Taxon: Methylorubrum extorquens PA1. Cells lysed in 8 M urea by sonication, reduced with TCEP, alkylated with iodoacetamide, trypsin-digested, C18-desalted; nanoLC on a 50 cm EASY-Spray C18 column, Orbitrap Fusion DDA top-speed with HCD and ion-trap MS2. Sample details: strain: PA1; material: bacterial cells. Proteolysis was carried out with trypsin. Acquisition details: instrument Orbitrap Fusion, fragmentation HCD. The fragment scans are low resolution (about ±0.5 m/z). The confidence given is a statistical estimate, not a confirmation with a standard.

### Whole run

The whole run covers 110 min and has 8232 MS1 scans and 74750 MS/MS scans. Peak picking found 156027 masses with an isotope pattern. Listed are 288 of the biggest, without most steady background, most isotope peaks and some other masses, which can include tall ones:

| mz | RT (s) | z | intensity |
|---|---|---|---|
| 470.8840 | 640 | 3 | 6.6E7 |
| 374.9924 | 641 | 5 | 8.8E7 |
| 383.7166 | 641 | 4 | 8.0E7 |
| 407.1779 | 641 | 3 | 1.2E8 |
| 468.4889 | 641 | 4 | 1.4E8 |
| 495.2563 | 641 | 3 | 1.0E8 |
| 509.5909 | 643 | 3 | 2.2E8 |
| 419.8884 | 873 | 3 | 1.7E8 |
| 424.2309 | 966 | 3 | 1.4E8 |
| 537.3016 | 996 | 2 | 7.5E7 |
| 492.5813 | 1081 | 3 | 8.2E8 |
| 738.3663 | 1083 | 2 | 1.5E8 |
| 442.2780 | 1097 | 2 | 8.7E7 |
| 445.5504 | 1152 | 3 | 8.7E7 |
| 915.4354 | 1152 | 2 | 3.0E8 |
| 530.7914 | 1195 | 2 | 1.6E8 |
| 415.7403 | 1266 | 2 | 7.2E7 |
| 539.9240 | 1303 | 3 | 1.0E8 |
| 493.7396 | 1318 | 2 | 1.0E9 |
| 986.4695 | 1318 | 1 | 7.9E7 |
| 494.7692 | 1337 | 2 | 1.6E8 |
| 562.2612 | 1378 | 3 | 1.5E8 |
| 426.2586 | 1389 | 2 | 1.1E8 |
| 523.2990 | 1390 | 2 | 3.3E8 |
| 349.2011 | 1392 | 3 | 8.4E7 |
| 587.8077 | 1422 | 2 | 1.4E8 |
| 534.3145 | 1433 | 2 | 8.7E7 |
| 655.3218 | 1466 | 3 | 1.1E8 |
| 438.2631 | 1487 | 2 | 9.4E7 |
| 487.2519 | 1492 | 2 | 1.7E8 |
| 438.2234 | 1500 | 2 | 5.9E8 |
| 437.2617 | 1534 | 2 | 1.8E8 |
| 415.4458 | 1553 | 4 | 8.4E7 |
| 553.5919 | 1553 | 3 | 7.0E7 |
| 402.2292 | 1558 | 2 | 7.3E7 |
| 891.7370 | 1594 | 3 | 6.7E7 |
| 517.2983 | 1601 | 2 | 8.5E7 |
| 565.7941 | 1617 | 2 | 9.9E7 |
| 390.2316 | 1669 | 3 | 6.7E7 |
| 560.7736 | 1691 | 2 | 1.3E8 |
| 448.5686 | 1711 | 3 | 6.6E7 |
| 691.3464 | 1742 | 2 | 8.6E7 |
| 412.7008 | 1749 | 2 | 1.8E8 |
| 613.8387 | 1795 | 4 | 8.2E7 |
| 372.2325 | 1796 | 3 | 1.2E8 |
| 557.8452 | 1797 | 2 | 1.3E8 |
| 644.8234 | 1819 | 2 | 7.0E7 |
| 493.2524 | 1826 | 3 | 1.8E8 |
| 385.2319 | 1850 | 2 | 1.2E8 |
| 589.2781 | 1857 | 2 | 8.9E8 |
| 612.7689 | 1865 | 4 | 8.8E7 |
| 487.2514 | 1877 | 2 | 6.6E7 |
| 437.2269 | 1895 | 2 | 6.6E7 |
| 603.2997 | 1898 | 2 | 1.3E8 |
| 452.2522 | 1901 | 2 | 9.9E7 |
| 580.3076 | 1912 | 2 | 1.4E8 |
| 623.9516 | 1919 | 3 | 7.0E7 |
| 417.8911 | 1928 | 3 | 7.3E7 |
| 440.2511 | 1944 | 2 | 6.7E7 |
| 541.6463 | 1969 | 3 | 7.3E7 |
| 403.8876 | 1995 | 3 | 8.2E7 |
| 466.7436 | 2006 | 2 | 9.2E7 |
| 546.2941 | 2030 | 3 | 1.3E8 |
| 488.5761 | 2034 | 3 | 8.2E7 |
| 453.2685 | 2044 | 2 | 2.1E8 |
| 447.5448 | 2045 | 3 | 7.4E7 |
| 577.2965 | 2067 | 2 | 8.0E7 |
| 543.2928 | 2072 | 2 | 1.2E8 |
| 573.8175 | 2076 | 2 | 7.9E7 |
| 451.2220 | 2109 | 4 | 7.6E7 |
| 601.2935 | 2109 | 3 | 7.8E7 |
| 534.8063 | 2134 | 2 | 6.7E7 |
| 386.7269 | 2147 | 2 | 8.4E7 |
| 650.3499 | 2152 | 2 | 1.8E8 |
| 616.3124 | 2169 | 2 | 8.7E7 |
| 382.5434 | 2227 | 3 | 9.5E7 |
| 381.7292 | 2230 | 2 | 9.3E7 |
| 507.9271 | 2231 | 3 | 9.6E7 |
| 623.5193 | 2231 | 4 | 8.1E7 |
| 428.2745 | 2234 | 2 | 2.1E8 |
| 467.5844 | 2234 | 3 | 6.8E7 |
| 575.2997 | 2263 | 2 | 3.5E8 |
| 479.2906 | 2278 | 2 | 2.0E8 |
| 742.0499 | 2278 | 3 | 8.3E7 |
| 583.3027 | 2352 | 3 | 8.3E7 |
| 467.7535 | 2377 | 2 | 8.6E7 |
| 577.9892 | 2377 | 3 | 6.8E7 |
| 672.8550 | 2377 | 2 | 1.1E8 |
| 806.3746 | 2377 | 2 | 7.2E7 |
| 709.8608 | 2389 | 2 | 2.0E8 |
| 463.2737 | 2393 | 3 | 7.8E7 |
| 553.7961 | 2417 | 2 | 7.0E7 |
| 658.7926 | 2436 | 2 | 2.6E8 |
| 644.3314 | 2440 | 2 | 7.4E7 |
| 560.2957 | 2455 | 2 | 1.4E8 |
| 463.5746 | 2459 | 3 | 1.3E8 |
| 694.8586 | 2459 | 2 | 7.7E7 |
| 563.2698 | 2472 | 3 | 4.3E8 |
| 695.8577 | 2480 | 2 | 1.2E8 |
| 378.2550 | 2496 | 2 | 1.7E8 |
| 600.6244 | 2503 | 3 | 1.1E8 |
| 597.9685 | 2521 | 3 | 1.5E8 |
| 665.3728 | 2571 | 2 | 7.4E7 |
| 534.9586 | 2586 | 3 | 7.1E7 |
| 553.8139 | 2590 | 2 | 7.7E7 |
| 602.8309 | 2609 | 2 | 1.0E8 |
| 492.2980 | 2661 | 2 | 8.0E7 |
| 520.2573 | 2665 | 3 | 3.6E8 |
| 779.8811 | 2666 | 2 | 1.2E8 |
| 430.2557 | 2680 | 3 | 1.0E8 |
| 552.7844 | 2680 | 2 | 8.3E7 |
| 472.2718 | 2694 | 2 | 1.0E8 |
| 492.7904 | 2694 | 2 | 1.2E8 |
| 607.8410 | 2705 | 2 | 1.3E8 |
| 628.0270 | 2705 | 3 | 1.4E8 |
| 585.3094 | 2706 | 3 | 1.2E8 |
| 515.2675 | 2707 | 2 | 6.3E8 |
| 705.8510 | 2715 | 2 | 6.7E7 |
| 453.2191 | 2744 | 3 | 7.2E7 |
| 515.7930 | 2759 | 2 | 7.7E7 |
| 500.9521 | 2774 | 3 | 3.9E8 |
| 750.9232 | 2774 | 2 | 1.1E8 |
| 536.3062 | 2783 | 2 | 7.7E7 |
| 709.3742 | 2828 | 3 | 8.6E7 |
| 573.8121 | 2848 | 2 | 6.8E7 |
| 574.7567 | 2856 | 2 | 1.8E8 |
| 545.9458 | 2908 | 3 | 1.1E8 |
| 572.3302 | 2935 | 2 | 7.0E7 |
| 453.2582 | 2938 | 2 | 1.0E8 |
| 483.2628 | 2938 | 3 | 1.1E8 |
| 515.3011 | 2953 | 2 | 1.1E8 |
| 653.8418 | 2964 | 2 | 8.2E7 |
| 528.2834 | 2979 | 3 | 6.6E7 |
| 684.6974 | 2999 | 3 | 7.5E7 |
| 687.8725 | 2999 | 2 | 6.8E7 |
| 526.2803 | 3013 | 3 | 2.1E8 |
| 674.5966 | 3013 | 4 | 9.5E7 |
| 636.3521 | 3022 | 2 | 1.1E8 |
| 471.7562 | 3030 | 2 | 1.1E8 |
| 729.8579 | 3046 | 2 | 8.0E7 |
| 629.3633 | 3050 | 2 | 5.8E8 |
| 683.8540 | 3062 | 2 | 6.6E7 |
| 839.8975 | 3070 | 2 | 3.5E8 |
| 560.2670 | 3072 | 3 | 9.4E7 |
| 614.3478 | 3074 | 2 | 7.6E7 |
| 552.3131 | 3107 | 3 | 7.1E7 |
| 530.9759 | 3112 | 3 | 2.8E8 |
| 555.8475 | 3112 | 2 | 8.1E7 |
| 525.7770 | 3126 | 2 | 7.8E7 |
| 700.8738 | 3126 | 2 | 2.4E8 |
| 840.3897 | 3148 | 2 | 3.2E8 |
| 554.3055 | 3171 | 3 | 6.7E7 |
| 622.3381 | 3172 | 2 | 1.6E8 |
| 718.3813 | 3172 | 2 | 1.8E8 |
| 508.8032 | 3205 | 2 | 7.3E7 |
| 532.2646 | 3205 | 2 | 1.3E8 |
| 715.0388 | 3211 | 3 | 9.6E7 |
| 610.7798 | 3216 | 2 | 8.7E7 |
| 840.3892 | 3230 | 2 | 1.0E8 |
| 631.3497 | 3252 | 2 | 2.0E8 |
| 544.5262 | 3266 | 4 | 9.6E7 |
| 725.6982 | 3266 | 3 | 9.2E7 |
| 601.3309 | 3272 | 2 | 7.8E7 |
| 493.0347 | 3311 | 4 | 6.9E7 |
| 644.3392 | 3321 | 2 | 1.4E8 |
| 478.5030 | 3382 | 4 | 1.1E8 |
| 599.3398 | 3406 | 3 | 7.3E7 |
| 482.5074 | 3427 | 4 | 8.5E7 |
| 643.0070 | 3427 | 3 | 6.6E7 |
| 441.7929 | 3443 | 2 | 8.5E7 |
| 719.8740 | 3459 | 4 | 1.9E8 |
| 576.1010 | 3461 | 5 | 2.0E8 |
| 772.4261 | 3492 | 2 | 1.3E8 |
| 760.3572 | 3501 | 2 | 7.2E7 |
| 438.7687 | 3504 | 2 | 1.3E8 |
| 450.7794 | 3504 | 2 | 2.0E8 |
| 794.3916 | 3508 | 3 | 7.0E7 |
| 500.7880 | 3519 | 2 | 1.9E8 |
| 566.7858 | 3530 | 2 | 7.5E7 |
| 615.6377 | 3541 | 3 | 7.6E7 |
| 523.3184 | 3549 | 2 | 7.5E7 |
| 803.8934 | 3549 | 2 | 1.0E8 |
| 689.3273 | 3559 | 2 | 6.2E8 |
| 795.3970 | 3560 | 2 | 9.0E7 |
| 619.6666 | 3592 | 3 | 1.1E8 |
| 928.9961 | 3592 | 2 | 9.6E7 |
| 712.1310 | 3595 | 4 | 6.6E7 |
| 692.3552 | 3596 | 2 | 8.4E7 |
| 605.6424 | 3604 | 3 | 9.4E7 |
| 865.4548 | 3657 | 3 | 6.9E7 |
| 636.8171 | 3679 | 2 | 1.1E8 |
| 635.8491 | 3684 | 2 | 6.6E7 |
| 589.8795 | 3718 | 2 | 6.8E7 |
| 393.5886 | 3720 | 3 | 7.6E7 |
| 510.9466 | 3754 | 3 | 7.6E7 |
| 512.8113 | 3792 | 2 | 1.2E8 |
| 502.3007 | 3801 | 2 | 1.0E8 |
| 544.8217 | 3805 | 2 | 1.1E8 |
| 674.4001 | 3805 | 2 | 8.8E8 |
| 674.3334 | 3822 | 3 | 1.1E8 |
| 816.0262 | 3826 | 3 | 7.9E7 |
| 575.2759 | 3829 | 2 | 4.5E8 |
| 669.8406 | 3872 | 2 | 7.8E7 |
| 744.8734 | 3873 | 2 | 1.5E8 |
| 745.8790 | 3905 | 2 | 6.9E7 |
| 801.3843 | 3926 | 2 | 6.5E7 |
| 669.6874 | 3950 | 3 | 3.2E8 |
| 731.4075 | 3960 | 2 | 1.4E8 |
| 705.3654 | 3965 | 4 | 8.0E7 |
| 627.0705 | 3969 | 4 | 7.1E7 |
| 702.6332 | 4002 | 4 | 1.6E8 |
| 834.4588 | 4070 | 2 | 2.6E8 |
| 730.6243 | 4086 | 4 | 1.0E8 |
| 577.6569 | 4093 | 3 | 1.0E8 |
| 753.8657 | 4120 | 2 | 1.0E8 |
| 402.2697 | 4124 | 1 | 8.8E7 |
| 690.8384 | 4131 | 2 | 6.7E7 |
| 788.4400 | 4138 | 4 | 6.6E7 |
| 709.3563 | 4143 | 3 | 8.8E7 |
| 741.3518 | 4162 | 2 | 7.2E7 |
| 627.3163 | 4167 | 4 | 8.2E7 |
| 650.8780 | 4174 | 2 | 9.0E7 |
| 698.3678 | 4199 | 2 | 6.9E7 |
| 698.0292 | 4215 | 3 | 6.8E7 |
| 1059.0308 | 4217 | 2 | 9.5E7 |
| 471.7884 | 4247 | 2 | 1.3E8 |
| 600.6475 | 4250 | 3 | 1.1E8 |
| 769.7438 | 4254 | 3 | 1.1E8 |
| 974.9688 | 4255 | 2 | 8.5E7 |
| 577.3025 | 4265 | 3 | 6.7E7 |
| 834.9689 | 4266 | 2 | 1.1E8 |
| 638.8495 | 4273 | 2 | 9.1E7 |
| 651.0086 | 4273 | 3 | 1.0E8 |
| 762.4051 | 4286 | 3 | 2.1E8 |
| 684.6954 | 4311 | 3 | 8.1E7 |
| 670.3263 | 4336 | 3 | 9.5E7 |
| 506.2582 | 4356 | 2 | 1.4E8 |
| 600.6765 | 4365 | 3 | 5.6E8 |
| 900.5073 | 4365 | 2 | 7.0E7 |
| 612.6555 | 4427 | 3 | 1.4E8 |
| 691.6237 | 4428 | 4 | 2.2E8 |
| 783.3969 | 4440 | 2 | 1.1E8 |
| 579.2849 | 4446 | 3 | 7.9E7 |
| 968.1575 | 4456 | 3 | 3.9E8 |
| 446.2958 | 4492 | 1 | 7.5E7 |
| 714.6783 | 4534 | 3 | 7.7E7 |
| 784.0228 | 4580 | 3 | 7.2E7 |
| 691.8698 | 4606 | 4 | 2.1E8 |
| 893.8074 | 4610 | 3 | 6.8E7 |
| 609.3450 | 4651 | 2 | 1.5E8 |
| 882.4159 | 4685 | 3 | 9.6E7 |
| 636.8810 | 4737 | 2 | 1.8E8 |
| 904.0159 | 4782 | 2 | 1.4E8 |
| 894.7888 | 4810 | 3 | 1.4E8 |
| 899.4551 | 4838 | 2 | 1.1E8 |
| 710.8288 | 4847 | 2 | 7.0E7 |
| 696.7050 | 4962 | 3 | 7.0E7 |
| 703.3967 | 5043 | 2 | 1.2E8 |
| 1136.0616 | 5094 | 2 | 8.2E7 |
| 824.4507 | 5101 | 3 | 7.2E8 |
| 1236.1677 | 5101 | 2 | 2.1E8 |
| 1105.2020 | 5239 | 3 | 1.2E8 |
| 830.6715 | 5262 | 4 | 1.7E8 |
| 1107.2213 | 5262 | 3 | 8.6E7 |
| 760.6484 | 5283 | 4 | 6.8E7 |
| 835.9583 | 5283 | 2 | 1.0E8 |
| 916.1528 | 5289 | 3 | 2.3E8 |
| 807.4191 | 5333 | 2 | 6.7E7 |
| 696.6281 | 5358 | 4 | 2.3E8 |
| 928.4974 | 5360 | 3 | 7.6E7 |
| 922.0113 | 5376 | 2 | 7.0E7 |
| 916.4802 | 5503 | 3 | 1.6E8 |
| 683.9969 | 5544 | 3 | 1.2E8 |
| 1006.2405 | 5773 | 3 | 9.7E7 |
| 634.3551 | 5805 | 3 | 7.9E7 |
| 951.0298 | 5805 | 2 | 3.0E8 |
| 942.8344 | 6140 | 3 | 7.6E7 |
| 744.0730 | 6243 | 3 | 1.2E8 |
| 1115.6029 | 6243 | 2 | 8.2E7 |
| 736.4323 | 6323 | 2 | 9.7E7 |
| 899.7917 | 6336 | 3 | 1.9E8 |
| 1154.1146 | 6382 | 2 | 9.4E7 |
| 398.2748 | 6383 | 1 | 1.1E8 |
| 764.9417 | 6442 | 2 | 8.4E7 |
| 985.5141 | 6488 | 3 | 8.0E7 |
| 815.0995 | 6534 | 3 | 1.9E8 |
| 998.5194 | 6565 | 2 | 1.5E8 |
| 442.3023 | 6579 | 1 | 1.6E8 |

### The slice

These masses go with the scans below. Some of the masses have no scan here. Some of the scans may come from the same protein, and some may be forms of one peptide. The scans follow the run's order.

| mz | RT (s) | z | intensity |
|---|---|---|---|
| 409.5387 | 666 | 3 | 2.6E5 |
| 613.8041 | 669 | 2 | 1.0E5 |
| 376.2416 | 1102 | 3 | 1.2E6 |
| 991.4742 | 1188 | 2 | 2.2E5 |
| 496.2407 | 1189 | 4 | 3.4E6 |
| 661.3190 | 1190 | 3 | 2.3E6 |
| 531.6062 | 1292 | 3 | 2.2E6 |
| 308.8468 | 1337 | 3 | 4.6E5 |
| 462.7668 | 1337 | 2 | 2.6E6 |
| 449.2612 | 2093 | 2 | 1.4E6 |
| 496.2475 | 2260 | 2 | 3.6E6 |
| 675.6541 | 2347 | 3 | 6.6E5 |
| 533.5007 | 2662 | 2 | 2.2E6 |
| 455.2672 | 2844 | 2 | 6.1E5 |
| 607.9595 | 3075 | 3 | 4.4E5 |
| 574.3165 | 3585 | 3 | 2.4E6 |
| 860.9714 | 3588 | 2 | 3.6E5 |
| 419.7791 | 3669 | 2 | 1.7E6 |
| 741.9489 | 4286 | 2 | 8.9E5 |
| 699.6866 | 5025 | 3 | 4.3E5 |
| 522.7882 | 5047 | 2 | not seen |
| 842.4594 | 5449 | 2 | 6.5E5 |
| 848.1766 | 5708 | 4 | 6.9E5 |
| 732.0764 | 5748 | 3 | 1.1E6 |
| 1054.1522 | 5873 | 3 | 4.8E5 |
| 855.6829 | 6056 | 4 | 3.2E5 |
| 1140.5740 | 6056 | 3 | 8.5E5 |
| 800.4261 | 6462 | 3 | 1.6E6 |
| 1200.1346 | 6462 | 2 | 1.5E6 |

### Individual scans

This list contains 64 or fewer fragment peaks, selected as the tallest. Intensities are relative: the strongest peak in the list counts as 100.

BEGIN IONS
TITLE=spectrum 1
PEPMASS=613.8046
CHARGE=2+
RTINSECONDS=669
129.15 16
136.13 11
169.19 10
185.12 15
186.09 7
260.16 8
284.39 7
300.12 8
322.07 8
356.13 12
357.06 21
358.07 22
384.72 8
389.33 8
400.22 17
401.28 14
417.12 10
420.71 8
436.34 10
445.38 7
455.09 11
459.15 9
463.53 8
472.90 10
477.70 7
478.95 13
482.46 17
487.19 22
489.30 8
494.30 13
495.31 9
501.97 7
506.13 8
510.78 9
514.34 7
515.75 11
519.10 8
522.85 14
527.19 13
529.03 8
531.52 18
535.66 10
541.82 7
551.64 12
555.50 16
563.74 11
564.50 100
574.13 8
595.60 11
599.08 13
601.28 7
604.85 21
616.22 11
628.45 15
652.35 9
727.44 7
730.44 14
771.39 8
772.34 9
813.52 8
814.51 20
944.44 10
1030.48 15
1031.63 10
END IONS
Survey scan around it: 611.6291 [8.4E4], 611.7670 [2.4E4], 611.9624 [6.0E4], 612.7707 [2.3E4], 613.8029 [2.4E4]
Peak assignments: y4 = 527.19, y5 = 628.45, y6 = 727.44, y7 = 814.51, y9 = 1030.48, y9²⁺ = 515.75, y10²⁺ = 564.50, y1-H2O = 129.15, a2 = 169.19, precursor-H2O²⁺ = 604.85, y9 iso1 = 1031.63
Putative peptide: VPSESVTDQHK
Match probability: 0.99

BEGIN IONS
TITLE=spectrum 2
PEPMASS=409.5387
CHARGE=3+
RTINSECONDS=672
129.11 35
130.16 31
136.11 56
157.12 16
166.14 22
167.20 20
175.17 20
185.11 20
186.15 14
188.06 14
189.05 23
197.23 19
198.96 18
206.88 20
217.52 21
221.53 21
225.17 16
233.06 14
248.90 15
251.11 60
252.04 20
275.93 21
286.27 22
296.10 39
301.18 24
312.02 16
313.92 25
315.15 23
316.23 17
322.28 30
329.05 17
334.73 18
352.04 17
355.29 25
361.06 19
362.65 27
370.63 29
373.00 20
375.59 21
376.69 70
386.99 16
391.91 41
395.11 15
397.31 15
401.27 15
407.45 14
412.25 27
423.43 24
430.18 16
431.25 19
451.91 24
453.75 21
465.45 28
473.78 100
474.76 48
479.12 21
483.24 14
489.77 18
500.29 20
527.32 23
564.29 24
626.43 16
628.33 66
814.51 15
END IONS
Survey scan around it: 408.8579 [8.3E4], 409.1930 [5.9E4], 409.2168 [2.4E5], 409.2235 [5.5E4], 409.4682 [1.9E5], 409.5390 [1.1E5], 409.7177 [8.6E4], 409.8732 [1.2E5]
The same neutral mass as scan 1, in a different charge state and at about the same time. Shared peaks include that scan's y4, y5, y7 and y10²⁺.
Peak assignments: y3 = 412.25, y4 = 527.32, y5 = 628.33, y7 = 814.51, y10²⁺ = 564.29, y10³⁺ = 376.69, b2 = 197.23, b5 = 500.29, b5²⁺ = 251.11, y1-H2O = 129.11
Putative peptide: VPSESVTDQHK
Match probability: 0.99

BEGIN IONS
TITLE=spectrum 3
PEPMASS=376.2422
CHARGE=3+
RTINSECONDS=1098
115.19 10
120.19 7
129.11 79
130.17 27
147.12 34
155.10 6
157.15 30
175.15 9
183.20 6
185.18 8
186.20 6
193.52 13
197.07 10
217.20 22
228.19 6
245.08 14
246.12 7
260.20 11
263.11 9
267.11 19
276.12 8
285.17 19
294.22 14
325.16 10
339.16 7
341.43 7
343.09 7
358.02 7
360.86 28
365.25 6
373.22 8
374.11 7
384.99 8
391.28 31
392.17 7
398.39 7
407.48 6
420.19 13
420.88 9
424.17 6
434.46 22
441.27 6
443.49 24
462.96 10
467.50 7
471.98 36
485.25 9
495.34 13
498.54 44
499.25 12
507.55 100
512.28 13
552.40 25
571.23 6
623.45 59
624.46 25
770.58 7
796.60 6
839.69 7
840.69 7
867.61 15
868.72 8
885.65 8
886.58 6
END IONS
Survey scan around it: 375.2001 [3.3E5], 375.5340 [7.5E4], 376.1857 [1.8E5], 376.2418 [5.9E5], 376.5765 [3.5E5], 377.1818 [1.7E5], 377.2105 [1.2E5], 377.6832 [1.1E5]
Peak assignments: y1 = 147.12, y2 = 294.22, y3 = 391.28, y4²⁺ = 260.20, y6²⁺ = 365.25, y7 = 885.65, y7²⁺ = 443.49, y8²⁺ = 471.98, y9²⁺ = 507.55, b2 = 185.18, b4 = 398.39, b5 = 495.34, y1-H2O = 129.11, y2-H2O = 276.12, y3-H2O = 373.22, a2 = 157.15, immonium F = 120.19, y3 iso1 = 392.17
Putative peptide: LAGRPLKPFK
Match probability: 0.99

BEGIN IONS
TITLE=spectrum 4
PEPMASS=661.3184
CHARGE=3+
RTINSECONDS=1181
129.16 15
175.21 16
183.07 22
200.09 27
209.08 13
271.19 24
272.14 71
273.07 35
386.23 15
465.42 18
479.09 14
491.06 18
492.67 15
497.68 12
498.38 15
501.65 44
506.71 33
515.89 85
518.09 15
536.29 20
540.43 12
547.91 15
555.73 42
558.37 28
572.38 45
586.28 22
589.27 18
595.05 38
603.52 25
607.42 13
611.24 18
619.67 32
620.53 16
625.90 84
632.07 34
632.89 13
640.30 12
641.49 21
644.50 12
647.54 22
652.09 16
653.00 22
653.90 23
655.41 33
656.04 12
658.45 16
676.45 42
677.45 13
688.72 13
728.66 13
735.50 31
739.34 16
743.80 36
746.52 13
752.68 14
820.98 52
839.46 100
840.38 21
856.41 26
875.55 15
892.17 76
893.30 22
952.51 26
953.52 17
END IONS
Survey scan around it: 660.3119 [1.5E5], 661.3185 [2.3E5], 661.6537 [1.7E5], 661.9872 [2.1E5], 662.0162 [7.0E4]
Peak assignments: y1 = 175.21, y6 = 676.45, y7 = 839.46, y8 = 952.51, y12²⁺ = 688.72, y13²⁺ = 752.68, y14²⁺ = 820.98, y14³⁺ = 547.91, y15²⁺ = 856.41, y16²⁺ = 892.17, y16³⁺ = 595.05, b2 = 200.09, b3 = 271.19, b6 = 607.42, b7 = 735.50, b10²⁺ = 515.89, b11²⁺ = 572.38, b12²⁺ = 653.90, b14²⁺ = 746.52, y6-H2O = 658.45, b2-NH3 = 183.07, precursor-H2O³⁺ = 655.41, y6 iso1 = 677.45, y7 iso1 = 840.38, y8 iso1 = 953.52
Putative peptide: AQAAHQQASHLYGQMANR
Match probability: 0.99

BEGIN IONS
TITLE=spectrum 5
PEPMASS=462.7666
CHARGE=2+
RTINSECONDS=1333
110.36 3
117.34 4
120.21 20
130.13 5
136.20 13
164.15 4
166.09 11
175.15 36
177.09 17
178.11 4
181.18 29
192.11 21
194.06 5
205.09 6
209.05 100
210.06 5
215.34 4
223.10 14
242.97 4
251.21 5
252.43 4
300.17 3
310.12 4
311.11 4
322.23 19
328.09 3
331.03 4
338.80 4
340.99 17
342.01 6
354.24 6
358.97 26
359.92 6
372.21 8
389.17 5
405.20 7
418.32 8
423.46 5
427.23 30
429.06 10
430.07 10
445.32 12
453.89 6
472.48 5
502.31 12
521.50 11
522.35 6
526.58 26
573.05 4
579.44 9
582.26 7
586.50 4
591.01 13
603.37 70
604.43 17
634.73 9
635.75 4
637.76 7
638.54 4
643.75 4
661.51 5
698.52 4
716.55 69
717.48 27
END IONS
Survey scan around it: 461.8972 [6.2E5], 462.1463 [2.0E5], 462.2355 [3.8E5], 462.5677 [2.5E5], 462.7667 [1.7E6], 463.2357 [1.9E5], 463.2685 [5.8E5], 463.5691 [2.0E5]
Peak assignments: y1 = 175.15, y3 = 389.17, y4 = 502.31, y5 = 603.37, y6 = 716.55, y6²⁺ = 358.97, y7²⁺ = 427.23, b2 = 209.05, b3 = 322.23, y3-NH3 = 372.21, y6-H2O = 698.52, b4-H2O = 405.20, a2 = 181.18, y5 iso1 = 604.43, y6 iso1 = 717.48
Putative peptide: AHITLVDR
Match probability: 0.99

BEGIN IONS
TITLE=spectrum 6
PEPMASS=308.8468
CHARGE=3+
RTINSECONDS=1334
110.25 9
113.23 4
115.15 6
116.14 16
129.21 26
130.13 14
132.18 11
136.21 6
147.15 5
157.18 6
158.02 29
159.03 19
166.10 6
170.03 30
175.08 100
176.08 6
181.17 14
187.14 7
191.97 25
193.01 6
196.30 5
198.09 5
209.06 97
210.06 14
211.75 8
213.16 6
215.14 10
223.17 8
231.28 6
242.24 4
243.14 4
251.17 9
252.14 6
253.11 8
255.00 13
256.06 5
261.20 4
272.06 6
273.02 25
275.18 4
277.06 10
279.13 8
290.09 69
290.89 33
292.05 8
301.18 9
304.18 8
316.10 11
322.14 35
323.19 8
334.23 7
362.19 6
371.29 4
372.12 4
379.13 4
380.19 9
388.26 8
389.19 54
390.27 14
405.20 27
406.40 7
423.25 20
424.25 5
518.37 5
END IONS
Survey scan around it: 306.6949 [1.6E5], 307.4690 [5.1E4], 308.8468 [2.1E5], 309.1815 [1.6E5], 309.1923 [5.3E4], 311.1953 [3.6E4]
The same neutral mass as scan 5, in a different charge state and at about the same time. Recurring here: scan 5's b2, b3, y1 and y3.
Peak assignments: y1 = 175.08, y2 = 290.09, y3 = 389.19, b2 = 209.06, b3 = 322.14, b4 = 423.25, y1-NH3 = 158.02, y2-H2O = 272.06, y3-NH3 = 372.12, b3-H2O = 304.18, b4-H2O = 405.20, a2 = 181.17, y3 iso1 = 390.27, b4-H2O iso1 = 406.40, b4 iso1 = 424.25
Putative peptide: AHITLVDR
Match probability: 0.99

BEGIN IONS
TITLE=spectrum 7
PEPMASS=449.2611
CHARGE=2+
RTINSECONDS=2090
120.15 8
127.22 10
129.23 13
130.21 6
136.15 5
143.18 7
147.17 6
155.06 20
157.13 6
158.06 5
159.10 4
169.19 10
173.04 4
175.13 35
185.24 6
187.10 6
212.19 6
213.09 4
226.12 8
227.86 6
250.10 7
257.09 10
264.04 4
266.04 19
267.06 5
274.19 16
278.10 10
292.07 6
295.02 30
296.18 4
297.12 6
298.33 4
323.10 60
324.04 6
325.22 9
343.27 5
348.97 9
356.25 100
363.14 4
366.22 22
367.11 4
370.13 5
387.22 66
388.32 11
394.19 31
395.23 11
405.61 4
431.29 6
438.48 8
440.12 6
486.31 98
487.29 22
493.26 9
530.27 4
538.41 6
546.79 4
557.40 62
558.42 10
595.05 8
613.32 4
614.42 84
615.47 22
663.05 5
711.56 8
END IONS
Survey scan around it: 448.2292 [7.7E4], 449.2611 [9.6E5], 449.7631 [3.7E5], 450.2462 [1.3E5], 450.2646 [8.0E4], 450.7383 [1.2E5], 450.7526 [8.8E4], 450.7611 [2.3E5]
Peak assignments: y1 = 175.13, y2 = 274.19, y3 = 387.22, y4 = 486.31, y5 = 557.40, y6 = 614.42, y7 = 711.56, y7²⁺ = 356.25, b2 = 187.10, y1-H2O = 157.13, y2-NH3 = 257.09, b2-H2O = 169.19, b3-H2O = 266.04, b4-H2O = 323.10, b5-H2O = 394.19, b6-H2O = 493.26, y3 iso1 = 388.32, b5-H2O iso1 = 395.23, y4 iso1 = 487.29, y5 iso1 = 558.42, y6 iso1 = 615.47
Putative peptide: EGPGAVLVR
Match probability: 0.99

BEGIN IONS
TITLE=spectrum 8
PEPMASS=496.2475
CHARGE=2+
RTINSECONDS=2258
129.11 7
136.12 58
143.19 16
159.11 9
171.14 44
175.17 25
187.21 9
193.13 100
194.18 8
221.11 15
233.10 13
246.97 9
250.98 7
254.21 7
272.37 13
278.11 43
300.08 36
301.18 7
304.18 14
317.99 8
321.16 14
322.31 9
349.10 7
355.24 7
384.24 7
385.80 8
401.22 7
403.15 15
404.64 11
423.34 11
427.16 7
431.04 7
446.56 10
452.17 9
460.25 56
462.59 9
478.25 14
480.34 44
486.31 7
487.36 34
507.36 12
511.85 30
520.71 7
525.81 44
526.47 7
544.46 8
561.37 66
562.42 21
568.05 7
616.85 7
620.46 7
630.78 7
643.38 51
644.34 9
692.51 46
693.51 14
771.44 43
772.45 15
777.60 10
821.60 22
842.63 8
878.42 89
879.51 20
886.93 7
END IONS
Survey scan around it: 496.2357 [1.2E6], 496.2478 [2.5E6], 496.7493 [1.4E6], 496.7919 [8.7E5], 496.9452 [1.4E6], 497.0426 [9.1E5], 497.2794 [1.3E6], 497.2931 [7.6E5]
Peak assignments: y1 = 175.17, y4 = 460.25, y5 = 561.37, y6 = 692.51, y8 = 878.42, b2 = 171.14, b3 = 300.08, a2 = 143.19, precursor-H2O²⁺ = 487.36, y5 iso1 = 562.42, y6 iso1 = 693.51, y8 iso1 = 879.51
Putative peptide: IGEMTGLDR
Match probability: 0.99

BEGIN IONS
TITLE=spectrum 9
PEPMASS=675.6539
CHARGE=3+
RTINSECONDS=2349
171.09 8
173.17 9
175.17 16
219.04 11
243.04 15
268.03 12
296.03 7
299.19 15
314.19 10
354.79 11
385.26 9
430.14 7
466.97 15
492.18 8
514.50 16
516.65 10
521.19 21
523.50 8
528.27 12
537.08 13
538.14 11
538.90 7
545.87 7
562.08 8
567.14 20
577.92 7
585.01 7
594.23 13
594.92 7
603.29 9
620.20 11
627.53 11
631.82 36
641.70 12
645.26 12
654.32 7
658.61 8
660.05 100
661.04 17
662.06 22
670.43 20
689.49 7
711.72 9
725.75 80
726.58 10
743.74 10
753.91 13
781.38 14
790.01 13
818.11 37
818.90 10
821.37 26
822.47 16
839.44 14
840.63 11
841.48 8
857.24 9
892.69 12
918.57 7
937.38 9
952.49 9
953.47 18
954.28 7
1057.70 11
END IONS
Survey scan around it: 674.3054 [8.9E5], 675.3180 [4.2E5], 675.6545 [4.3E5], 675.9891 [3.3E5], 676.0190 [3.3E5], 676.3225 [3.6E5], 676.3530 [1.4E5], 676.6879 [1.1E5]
Peak assignments: y1 = 175.17, y7 = 839.44, y8 = 952.49, b2 = 243.04, b3 = 314.19, b4 = 385.26, b11²⁺ = 594.23, y17-H2O³⁺ = 631.82, b3-H2O = 296.03, b9-H2O = 918.57, b11-H2O²⁺ = 585.01
Putative peptide: [+43.0058]-AQAAHQQASHLYGQMANR
Match probability: 0.25

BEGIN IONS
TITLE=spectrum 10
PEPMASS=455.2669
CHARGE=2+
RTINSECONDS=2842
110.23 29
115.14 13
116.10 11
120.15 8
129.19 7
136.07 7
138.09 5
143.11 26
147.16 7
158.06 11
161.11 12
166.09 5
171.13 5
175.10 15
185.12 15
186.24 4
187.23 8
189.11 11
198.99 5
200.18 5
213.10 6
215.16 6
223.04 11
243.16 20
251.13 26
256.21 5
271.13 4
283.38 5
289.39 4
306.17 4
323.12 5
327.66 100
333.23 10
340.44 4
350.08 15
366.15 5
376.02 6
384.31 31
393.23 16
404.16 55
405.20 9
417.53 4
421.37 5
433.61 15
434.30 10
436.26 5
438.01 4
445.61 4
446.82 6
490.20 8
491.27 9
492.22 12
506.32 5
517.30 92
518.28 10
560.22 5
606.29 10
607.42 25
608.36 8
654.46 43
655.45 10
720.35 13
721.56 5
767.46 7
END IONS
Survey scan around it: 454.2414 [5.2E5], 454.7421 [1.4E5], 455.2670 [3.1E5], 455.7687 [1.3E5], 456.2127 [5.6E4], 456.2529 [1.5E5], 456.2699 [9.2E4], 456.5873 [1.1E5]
Peak assignments: y1 = 175.10, y3 = 333.23, y4 = 404.16, y5 = 517.30, y6 = 654.46, y6²⁺ = 327.66, y7 = 767.46, y7²⁺ = 384.31, b1 = 143.11, b2 = 256.21, b3 = 393.23, b4 = 506.32, y1-NH3 = 158.06, a1 = 115.14, y4 iso1 = 405.20, y5 iso1 = 518.28, y6 iso1 = 655.45
Putative peptide: [+43.0058]-VIHLAASR
Match probability: 0.90

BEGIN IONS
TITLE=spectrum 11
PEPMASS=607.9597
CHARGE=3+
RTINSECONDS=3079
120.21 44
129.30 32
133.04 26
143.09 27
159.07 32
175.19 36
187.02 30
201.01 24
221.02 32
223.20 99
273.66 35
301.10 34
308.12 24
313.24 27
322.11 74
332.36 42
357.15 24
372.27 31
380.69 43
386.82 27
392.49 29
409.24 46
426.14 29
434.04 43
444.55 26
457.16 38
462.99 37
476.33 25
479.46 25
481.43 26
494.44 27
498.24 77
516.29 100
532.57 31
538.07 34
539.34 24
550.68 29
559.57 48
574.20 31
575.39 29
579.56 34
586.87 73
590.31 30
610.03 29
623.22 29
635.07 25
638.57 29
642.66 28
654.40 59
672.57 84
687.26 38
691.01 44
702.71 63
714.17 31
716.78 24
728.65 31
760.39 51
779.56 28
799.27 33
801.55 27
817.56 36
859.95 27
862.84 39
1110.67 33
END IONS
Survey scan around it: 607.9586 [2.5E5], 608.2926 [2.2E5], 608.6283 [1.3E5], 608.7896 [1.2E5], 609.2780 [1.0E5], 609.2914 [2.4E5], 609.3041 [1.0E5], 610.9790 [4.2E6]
Peak assignments: y1 = 175.19, y4 = 516.29, y5²⁺ = 308.12, y7 = 817.56, b2 = 301.10, b3 = 372.27, b3²⁺ = 187.02, b5 = 574.20, b6 = 687.26, b9-H2O²⁺ = 494.44
Putative peptide: YHAAMISC[+57.0215]ADSVEIVR
Match probability: 0.99

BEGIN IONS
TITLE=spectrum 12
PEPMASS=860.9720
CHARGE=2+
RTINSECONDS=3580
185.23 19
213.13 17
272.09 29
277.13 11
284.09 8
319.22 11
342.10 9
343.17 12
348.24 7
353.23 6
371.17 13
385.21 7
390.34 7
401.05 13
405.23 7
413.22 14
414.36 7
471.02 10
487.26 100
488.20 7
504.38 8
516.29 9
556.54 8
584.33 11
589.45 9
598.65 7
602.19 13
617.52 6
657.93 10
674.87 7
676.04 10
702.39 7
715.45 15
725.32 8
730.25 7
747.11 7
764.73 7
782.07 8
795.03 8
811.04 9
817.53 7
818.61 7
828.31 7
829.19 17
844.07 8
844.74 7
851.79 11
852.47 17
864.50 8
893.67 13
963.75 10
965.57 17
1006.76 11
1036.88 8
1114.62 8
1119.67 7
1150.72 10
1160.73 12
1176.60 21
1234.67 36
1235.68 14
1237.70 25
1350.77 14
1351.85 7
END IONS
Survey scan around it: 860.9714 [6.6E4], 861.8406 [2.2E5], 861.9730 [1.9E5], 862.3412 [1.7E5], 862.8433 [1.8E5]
Peak assignments: y3 = 319.22, y4 = 390.34, y5 = 487.26, y6 = 602.19, y7 = 715.45, y8 = 828.31, y9 = 965.57, y11 = 1150.72, y12 = 1237.70, y13 = 1350.77, y13²⁺ = 676.04, y15²⁺ = 782.07, y16²⁺ = 817.53, b3 = 272.09, b4 = 371.17, b9 = 893.67, b10 = 1006.76, b11 = 1119.67, b12 = 1234.67, y6-H2O = 584.33, b4-H2O = 353.23, a4 = 343.17, y5 iso1 = 488.20, b12 iso1 = 1235.68, y13 iso1 = 1351.85
Putative peptide: SALVLSNAHLLDPASGR
Match probability: 0.99

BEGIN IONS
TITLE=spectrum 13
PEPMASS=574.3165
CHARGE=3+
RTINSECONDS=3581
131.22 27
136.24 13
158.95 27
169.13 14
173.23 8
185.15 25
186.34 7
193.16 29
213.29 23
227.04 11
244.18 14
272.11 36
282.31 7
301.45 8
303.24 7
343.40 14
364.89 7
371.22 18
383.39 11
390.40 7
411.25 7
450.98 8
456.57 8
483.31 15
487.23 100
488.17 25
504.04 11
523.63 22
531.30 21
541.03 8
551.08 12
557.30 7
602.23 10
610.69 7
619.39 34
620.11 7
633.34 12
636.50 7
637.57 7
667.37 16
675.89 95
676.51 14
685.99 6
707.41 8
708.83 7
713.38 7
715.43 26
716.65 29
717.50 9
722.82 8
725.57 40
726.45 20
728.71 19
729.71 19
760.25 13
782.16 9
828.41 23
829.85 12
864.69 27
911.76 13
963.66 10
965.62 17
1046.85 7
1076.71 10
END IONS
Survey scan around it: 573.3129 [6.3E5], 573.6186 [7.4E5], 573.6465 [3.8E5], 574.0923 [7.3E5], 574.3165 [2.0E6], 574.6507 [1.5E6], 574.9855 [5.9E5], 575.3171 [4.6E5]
Same neutral mass as scan 12, at another charge and at about the same time. The peaks in common include that scan's b4, y5, y6, y7, y8, y9, y13²⁺ and y15²⁺.
Peak assignments: y5 = 487.23, y6 = 602.23, y7 = 715.43, y8 = 828.41, y9 = 965.62, y9²⁺ = 483.31, y12²⁺ = 619.39, y13²⁺ = 675.89, y13³⁺ = 450.98, y14²⁺ = 725.57, y15²⁺ = 782.16, b2 = 158.95, b3 = 272.11, b4 = 371.22, b10²⁺ = 504.04, a3 or y5²⁺ = 244.18, y5 iso1 = 488.17
Putative peptide: SALVLSNAHLLDPASGR
Match probability: 0.99

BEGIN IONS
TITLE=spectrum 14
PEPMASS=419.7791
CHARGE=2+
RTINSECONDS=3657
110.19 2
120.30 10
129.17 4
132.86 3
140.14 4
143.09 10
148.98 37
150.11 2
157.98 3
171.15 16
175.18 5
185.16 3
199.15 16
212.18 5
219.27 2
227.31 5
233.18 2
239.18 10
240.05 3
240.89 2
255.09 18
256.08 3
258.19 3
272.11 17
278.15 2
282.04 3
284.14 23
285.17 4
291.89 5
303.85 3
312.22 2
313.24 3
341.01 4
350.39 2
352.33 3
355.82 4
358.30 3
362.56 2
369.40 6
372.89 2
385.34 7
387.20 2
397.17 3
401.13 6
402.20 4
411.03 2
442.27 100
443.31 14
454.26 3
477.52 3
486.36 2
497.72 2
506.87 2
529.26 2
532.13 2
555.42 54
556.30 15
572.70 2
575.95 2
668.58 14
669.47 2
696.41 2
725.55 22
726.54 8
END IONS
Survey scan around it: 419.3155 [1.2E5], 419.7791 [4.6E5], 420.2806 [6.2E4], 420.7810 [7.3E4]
Peak assignments: y1 = 175.18, y2 = 272.11, y3 = 385.34, y4 = 442.27, y5 = 555.42, y6 = 668.58, y7 = 725.55, b2 = 171.15, b3 = 284.14, b5 = 454.26, a2 = 143.09, y4 iso1 = 443.31, y5 iso1 = 556.30, y6 iso1 = 669.47, y7 iso1 = 726.54
Putative peptide: LGLIGIPR
Match probability: 0.99

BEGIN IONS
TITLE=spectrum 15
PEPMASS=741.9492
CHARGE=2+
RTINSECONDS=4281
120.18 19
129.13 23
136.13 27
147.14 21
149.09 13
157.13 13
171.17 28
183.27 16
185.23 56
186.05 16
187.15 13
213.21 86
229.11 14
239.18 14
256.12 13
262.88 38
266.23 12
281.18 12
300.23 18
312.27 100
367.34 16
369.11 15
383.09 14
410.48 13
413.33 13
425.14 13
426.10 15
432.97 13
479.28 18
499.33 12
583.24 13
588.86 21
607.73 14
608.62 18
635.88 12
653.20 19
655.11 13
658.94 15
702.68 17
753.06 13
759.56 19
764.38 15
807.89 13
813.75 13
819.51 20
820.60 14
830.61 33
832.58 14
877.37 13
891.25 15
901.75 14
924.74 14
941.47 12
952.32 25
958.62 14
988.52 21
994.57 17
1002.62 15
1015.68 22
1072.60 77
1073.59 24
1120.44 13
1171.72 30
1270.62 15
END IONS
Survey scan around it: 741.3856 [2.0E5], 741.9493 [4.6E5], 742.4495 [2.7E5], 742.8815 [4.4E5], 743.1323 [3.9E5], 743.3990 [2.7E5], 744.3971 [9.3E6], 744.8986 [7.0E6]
Peak assignments: y1 = 147.14, y6 = 702.68, y7 = 759.56, y8 = 830.61, y9 = 901.75, y10 = 958.62, y11 = 1015.68, y12 = 1072.60, y13 = 1171.72, y14 = 1270.62, y14²⁺ = 635.88, b2 = 213.21, b3 = 312.27, y1-H2O = 129.13, a2 = 185.23, y12 iso1 = 1073.59
Putative peptide: IVVVGGGAAGLELVTK
Match probability: 0.99

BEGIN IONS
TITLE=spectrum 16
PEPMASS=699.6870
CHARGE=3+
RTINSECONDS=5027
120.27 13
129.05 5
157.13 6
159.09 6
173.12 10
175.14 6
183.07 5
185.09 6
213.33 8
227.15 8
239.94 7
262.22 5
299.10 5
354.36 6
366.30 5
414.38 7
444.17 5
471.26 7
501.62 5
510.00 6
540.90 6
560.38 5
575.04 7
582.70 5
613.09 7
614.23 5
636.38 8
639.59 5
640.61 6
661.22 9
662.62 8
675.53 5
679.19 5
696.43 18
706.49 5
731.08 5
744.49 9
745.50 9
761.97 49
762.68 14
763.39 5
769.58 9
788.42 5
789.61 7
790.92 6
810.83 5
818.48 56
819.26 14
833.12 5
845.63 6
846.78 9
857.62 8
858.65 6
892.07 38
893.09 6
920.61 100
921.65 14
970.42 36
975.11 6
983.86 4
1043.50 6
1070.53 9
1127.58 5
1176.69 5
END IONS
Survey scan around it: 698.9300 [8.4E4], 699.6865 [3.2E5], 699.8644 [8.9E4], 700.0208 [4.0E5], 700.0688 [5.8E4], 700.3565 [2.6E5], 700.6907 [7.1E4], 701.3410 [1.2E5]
Peak assignments: y1 = 175.14, y7 = 845.63, y10²⁺ = 639.59, y11²⁺ = 696.43, y12²⁺ = 761.97, y13²⁺ = 818.48, y14²⁺ = 892.07, y15²⁺ = 920.61, y16²⁺ = 970.42, b2 = 159.09, b7 = 706.49, y1-H2O = 157.13, b5-H2O = 444.17, immonium F = 120.27
Putative peptide: GTVGFLMNEFREEGLLER
Match probability: 0.99

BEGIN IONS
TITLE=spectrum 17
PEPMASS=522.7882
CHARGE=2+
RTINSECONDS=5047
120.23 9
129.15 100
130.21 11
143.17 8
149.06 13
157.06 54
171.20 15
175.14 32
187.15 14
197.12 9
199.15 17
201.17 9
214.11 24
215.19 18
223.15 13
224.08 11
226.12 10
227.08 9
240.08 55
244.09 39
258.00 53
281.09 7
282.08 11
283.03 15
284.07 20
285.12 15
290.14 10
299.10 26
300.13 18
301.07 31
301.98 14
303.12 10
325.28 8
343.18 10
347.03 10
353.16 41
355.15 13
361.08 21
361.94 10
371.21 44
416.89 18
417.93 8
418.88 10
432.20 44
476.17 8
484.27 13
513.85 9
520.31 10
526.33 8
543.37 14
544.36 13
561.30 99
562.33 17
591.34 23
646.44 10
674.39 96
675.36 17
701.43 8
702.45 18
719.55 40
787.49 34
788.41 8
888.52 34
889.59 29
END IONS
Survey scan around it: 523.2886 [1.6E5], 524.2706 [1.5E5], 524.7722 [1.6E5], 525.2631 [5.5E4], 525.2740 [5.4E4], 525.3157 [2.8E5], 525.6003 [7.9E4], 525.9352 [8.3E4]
Peak assignments: y1 = 175.14, y2 = 290.14, y3 = 361.08, y4 = 432.20, y5 = 561.30, y5²⁺ = 281.09, y6 = 674.39, y7 = 787.49, y8 = 888.52, b1 = 157.06, b2 = 258.00, b3 = 371.21, b4 = 484.27, b2-H2O = 240.08, b3-H2O = 353.16, a1 = 129.15, a3 or y3-H2O = 343.18, precursor-H2O²⁺ = 513.85, y5 iso1 = 562.33, y6 iso1 = 675.36, y7 iso1 = 788.41
Putative peptide: [+43.0058]-ITLIEAADR
Match probability: 0.90

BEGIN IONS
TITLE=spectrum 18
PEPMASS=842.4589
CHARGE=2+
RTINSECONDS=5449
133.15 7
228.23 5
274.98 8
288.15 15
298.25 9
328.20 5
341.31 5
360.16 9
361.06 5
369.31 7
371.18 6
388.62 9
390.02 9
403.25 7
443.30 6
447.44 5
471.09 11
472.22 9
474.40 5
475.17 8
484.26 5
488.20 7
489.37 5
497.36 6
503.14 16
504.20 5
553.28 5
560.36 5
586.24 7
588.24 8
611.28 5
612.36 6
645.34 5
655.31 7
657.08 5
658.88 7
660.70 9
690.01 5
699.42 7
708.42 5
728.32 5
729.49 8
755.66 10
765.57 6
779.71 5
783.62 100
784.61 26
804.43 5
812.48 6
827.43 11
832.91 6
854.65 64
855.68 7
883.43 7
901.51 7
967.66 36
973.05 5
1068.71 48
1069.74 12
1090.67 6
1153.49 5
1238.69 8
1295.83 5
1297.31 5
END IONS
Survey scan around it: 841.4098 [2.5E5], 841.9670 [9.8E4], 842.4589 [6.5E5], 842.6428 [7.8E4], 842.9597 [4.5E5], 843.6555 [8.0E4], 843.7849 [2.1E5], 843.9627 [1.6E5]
Peak assignments: y2 = 288.15, y3 = 403.25, y7 = 783.62, y8 = 854.65, y9 = 967.66, y10 = 1068.71, y12 = 1238.69, y13 = 1295.83, b5 = 503.14, b9 = 901.51, y5-NH3 = 612.36, y7-H2O = 765.57, b3-H2O = 371.18, b7-H2O = 699.42, b8-H2O = 812.48, b9-H2O = 883.43, a5 = 475.17, a6 = 588.24, b5 iso1 = 504.20, y7 iso1 = 784.61, y8 iso1 = 855.68, y10 iso1 = 1069.74
Putative peptide: IDC[+57.0215]GGLTLAPGLIDLR
Match probability: 0.99

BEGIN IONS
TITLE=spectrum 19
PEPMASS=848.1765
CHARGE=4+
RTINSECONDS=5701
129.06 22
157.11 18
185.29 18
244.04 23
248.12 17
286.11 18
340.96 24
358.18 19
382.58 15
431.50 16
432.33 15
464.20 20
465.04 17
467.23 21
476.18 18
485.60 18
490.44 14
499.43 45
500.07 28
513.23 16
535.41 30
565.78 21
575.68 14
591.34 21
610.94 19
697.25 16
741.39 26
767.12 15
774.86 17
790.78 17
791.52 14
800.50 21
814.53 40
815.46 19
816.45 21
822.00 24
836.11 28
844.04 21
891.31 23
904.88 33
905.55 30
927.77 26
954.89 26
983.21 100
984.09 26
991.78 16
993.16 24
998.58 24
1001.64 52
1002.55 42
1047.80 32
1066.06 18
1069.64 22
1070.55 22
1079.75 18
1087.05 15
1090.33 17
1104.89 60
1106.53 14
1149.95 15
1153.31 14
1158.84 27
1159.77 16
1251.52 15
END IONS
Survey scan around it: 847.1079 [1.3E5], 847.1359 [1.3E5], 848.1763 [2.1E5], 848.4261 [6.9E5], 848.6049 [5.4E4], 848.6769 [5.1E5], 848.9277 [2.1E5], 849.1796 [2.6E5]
Peak assignments: y2 = 248.12, y5 = 591.34, y7 = 816.45, y16²⁺ = 904.88, y17²⁺ = 954.89, y18²⁺ = 983.21, y19²⁺ = 1047.80, y23³⁺ = 822.00, b6²⁺ = 358.18, b7 = 814.53, b8 = 927.77, b9 = 998.58, b9²⁺ = 500.07, b10 = 1069.64, b10²⁺ = 535.41, b15²⁺ = 791.52, y20²⁺ or b21²⁺ = 1104.89, precursor-H2O⁴⁺ = 844.04, b7 iso1 = 815.46
Putative peptide: EDDRQAVIAALNEGVIDVIVSDHNPQDVETK
Match probability: 0.99

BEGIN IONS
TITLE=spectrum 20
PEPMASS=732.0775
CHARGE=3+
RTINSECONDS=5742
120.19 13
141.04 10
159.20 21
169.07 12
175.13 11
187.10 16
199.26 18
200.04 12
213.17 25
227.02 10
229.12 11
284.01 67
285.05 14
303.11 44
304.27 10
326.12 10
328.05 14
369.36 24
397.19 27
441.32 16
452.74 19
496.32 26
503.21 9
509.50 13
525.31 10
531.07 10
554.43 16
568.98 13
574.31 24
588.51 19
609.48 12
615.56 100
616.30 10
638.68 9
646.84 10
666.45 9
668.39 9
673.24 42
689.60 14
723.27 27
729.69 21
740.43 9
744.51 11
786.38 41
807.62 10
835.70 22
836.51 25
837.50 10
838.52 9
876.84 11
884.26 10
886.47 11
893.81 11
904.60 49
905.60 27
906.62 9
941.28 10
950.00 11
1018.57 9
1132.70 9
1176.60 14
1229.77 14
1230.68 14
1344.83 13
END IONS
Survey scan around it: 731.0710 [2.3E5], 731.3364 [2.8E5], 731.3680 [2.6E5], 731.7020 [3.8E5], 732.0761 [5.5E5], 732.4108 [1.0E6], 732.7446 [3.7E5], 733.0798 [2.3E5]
Peak assignments: y1 = 175.13, y2 = 303.11, y6 = 807.62, y7 = 904.60, y7²⁺ = 452.74, y8²⁺ = 509.50, y9 = 1132.70, y10 = 1229.77, y10²⁺ = 615.56, y11 = 1344.83, y11²⁺ = 673.24, y12²⁺ = 729.69, y13²⁺ = 786.38, y14²⁺ = 835.70, y16²⁺ = 950.00, y18³⁺ = 689.60, b6 = 525.31, y7-H2O = 886.47, y7 iso1 = 905.60
Putative peptide: GAPADLVLIDPDLPYLLDKR
Match probability: 0.99

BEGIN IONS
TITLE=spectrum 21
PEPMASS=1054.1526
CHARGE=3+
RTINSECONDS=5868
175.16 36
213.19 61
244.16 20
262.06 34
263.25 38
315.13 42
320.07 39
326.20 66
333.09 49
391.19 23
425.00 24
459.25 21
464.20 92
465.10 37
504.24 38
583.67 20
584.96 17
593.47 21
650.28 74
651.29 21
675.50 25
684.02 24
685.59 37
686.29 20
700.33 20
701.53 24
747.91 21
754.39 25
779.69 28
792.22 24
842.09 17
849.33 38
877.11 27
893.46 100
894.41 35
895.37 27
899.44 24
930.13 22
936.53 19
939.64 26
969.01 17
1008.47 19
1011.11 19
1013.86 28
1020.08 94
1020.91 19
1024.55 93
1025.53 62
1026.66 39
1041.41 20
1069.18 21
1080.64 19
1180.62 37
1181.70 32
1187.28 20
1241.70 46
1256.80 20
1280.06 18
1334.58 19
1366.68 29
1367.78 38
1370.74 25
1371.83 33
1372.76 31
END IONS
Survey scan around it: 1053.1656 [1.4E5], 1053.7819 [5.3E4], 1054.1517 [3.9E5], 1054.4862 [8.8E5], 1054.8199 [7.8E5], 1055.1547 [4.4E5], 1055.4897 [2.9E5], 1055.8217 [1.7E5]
Peak assignments: y1 = 175.16, y2 = 262.06, y3 = 333.09, y4 = 464.20, y5 = 593.47, y6 = 650.28, y8 = 893.46, y9 = 1024.55, y11 = 1180.62, y13 = 1366.68, y13²⁺ = 684.02, b2 = 263.25, b3 = 320.07, b4 = 391.19, b5 = 504.24, b11 = 1241.70, b12 = 1370.74, b12²⁺ = 686.29, b14²⁺ = 792.22, b20²⁺ = 1069.18, y2-H2O = 244.16, y4 iso1 = 465.10, y6 iso1 = 651.29, y8 iso1 = 894.41, y9 iso1 = 1025.53, y11 iso1 = 1181.70
Putative peptide: DFGALLMQHVEEPDLVGEGVMNEGEMASR
Match probability: 0.99

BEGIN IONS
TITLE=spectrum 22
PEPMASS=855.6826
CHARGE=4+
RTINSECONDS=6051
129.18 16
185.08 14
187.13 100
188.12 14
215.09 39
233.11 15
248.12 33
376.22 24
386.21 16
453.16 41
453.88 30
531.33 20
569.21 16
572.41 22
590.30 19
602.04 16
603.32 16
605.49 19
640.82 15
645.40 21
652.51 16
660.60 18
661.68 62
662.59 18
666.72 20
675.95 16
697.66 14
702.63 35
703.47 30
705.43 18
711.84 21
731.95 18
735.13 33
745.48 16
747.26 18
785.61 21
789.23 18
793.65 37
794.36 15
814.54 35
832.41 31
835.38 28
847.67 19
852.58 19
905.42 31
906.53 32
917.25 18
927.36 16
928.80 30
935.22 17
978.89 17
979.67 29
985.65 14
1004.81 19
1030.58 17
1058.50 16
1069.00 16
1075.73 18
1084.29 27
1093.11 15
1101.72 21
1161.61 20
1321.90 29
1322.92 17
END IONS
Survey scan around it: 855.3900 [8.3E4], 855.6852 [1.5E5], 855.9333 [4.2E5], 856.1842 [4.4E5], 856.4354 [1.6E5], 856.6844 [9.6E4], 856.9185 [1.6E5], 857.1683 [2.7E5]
Peak assignments: y2 = 248.12, y13 = 1321.90, y13²⁺ = 661.68, y14²⁺ = 711.84, y18²⁺ = 928.80, y19²⁺ = 978.89, y22²⁺ = 1101.72, y22³⁺ = 735.13, y25³⁺ = 835.38, b2 = 215.09, b5 = 590.30, b9-H2O = 1030.58, a2 = 187.13, y13 iso1 = 1322.92
Putative peptide: TIPYDTLIMAVGSTTNDFGTPGVAEHAIALDTK
Match probability: 0.90

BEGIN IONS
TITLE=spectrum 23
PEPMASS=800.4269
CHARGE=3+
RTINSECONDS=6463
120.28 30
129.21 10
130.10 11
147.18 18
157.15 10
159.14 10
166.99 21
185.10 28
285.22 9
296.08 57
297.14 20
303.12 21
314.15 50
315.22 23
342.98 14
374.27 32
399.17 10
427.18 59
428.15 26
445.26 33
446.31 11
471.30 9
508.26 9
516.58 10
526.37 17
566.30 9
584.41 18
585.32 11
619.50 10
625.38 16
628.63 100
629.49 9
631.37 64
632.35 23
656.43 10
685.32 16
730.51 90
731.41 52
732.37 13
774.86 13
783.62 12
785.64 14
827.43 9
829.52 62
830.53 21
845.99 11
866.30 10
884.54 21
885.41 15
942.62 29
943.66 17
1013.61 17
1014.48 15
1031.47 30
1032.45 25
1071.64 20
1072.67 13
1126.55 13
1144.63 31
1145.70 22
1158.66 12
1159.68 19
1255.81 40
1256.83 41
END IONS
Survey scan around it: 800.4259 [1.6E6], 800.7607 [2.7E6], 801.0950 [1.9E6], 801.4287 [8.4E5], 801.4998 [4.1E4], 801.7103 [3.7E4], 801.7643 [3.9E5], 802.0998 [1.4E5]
Peak assignments: y1 = 147.18, y3 = 303.12, y4 = 374.27, y5 = 445.26, y6 = 631.37, y7 = 730.51, y8 = 829.52, y9 = 942.62, y10 = 1071.64, y11 = 1158.66, y12 = 1255.81, y12²⁺ = 628.63, b5 = 471.30, b6 = 584.41, b9 = 827.43, b10 = 884.54, b11 = 1031.47, b12 = 1144.63, b20²⁺ = 1013.61, y1-NH3 = 130.10, y3-H2O = 285.22, y12-H2O²⁺ = 619.50, b6-H2O = 566.30, b12-H2O = 1126.55, immonium W = 159.14, y5 iso1 = 446.31, y6 iso1 = 632.35, y7 iso1 = 731.41, y8 iso1 = 830.53, b10 iso1 = 885.41, y9 iso1 = 943.66, b11 iso1 = 1032.45, y10 iso1 = 1072.67, b12 iso1 = 1145.70
Putative peptide: ADGVQLADGGFIPSELVVWAAGVK
Match probability: 0.99

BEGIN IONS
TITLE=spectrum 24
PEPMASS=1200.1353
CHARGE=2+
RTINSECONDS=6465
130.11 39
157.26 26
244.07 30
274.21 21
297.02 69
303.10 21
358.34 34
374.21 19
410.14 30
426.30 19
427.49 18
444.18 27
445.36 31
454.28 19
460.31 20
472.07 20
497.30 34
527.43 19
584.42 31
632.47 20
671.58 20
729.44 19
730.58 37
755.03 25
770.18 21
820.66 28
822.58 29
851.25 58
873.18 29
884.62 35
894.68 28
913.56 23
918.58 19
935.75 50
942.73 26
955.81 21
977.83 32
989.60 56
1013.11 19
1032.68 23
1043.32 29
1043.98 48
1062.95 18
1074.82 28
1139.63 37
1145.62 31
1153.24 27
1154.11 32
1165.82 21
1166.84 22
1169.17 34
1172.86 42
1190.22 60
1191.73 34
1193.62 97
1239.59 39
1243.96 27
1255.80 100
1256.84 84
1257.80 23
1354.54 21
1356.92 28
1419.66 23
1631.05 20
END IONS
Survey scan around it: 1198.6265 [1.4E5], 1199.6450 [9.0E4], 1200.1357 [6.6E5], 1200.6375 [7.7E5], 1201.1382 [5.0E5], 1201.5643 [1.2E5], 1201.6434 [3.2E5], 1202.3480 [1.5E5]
Same neutral mass as scan 23, at another charge and at about the same time. The peaks in common include that scan's b6, b10, y4, y5, y7, y9 and y12.
Peak assignments: y4 = 374.21, y5 = 445.36, y7 = 730.58, y9 = 942.73, y12 = 1255.80, y17²⁺ = 873.18, b3 = 244.07, b6 = 584.42, b10 = 884.62, b5-NH3 = 454.28, y12 iso1 = 1256.84
Putative peptide: ADGVQLADGGFIPSELVVWAAGVK
Match probability: 0.90

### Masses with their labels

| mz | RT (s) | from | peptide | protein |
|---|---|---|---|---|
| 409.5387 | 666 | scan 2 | VPSESVTDQHK | FAD-dependent oxidoreductase (A0A1S1P5P6) |
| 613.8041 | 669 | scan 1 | VPSESVTDQHK | FAD-dependent oxidoreductase (A0A1S1P5P6) |
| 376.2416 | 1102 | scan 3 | LAGRPLKPFK | FAD-dependent oxidoreductase (A0A1S1P5P6) |
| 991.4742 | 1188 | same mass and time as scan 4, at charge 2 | AQAAHQQASHLYGQMANR | FAD-dependent oxidoreductase (A0A1S1P5P6) |
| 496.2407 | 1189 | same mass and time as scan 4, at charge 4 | AQAAHQQASHLYGQMANR | FAD-dependent oxidoreductase (A0A1S1P5P6) |
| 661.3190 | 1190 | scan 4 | AQAAHQQASHLYGQMANR | FAD-dependent oxidoreductase (A0A1S1P5P6) |
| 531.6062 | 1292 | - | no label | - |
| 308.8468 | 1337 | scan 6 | AHITLVDR | FAD-dependent oxidoreductase (A0A1S1P5P6) |
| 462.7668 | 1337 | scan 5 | AHITLVDR | FAD-dependent oxidoreductase (A0A1S1P5P6) |
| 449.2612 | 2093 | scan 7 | EGPGAVLVR | pyrC |
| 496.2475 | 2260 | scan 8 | IGEMTGLDR | FAD-dependent oxidoreductase (A0A1S1P5P6) |
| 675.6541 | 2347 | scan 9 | [+43.0058]-AQAAHQQASHLYGQMANR (only a guess) | FAD-dependent oxidoreductase (A0A1S1P5P6), if the peptide is right |
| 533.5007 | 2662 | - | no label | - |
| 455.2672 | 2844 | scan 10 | [+43.0058]-VIHLAASR | FAD-dependent oxidoreductase (A0A1S1P5P6) |
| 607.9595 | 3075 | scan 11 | YHAAMISC[+57.0215]ADSVEIVR | pyrC |
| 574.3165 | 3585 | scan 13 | SALVLSNAHLLDPASGR | pyrC |
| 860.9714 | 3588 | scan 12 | SALVLSNAHLLDPASGR | pyrC |
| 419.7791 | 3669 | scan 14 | LGLIGIPR | pyrC |
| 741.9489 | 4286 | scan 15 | IVVVGGGAAGLELVTK | FAD-dependent oxidoreductase (A0A1S1P5P6) |
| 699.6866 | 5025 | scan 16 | GTVGFLMNEFREEGLLER | nadK |
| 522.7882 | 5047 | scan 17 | [+43.0058]-ITLIEAADR | FAD-dependent oxidoreductase (A0A1S1P5P6) |
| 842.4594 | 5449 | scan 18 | IDC[+57.0215]GGLTLAPGLIDLR | pyrC |
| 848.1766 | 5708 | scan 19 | EDDRQAVIAALNEGVIDVIVSDHNPQDVETK | pyrC |
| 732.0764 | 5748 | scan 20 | GAPADLVLIDPDLPYLLDKR | pyrC |
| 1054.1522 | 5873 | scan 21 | DFGALLMQHVEEPDLVGEGVMNEGEMASR | pyrC |
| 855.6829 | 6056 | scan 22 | TIPYDTLIMAVGSTTNDFGTPGVAEHAIALDTK | FAD-dependent oxidoreductase (A0A1S1P5P6) |
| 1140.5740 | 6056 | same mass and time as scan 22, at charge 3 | TIPYDTLIMAVGSTTNDFGTPGVAEHAIALDTK | FAD-dependent oxidoreductase (A0A1S1P5P6) |
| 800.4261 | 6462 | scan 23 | ADGVQLADGGFIPSELVVWAAGVK | FAD-dependent oxidoreductase (A0A1S1P5P6) |
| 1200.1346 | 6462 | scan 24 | ADGVQLADGGFIPSELVVWAAGVK | FAD-dependent oxidoreductase (A0A1S1P5P6) |

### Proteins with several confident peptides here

- Scans 1, 2, 3, 4, 5, 6, 8, 10, 15, 17, 22, 23 and 24: 10 peptides of FAD-dependent oxidoreductase (BK022_00440, A0A1S1P5P6, Methylorubrum extorquens). These scans cover residues 2-28, 39-46, 86-94, 98-105, 117-149, 219-227, 262-285 and 340-367 of its 443 residues. Scan 9 may belong here too.
- Scans 7, 11, 12, 13, 14, 18, 19, 20 and 21: 8 peptides of Dihydroorotase (pyrC, B7KW99, Methylorubrum extorquens). These scans cover residues 2-27, 49-64, 175-211, 232-247, 288-318 and 375-394 of its 434 residues.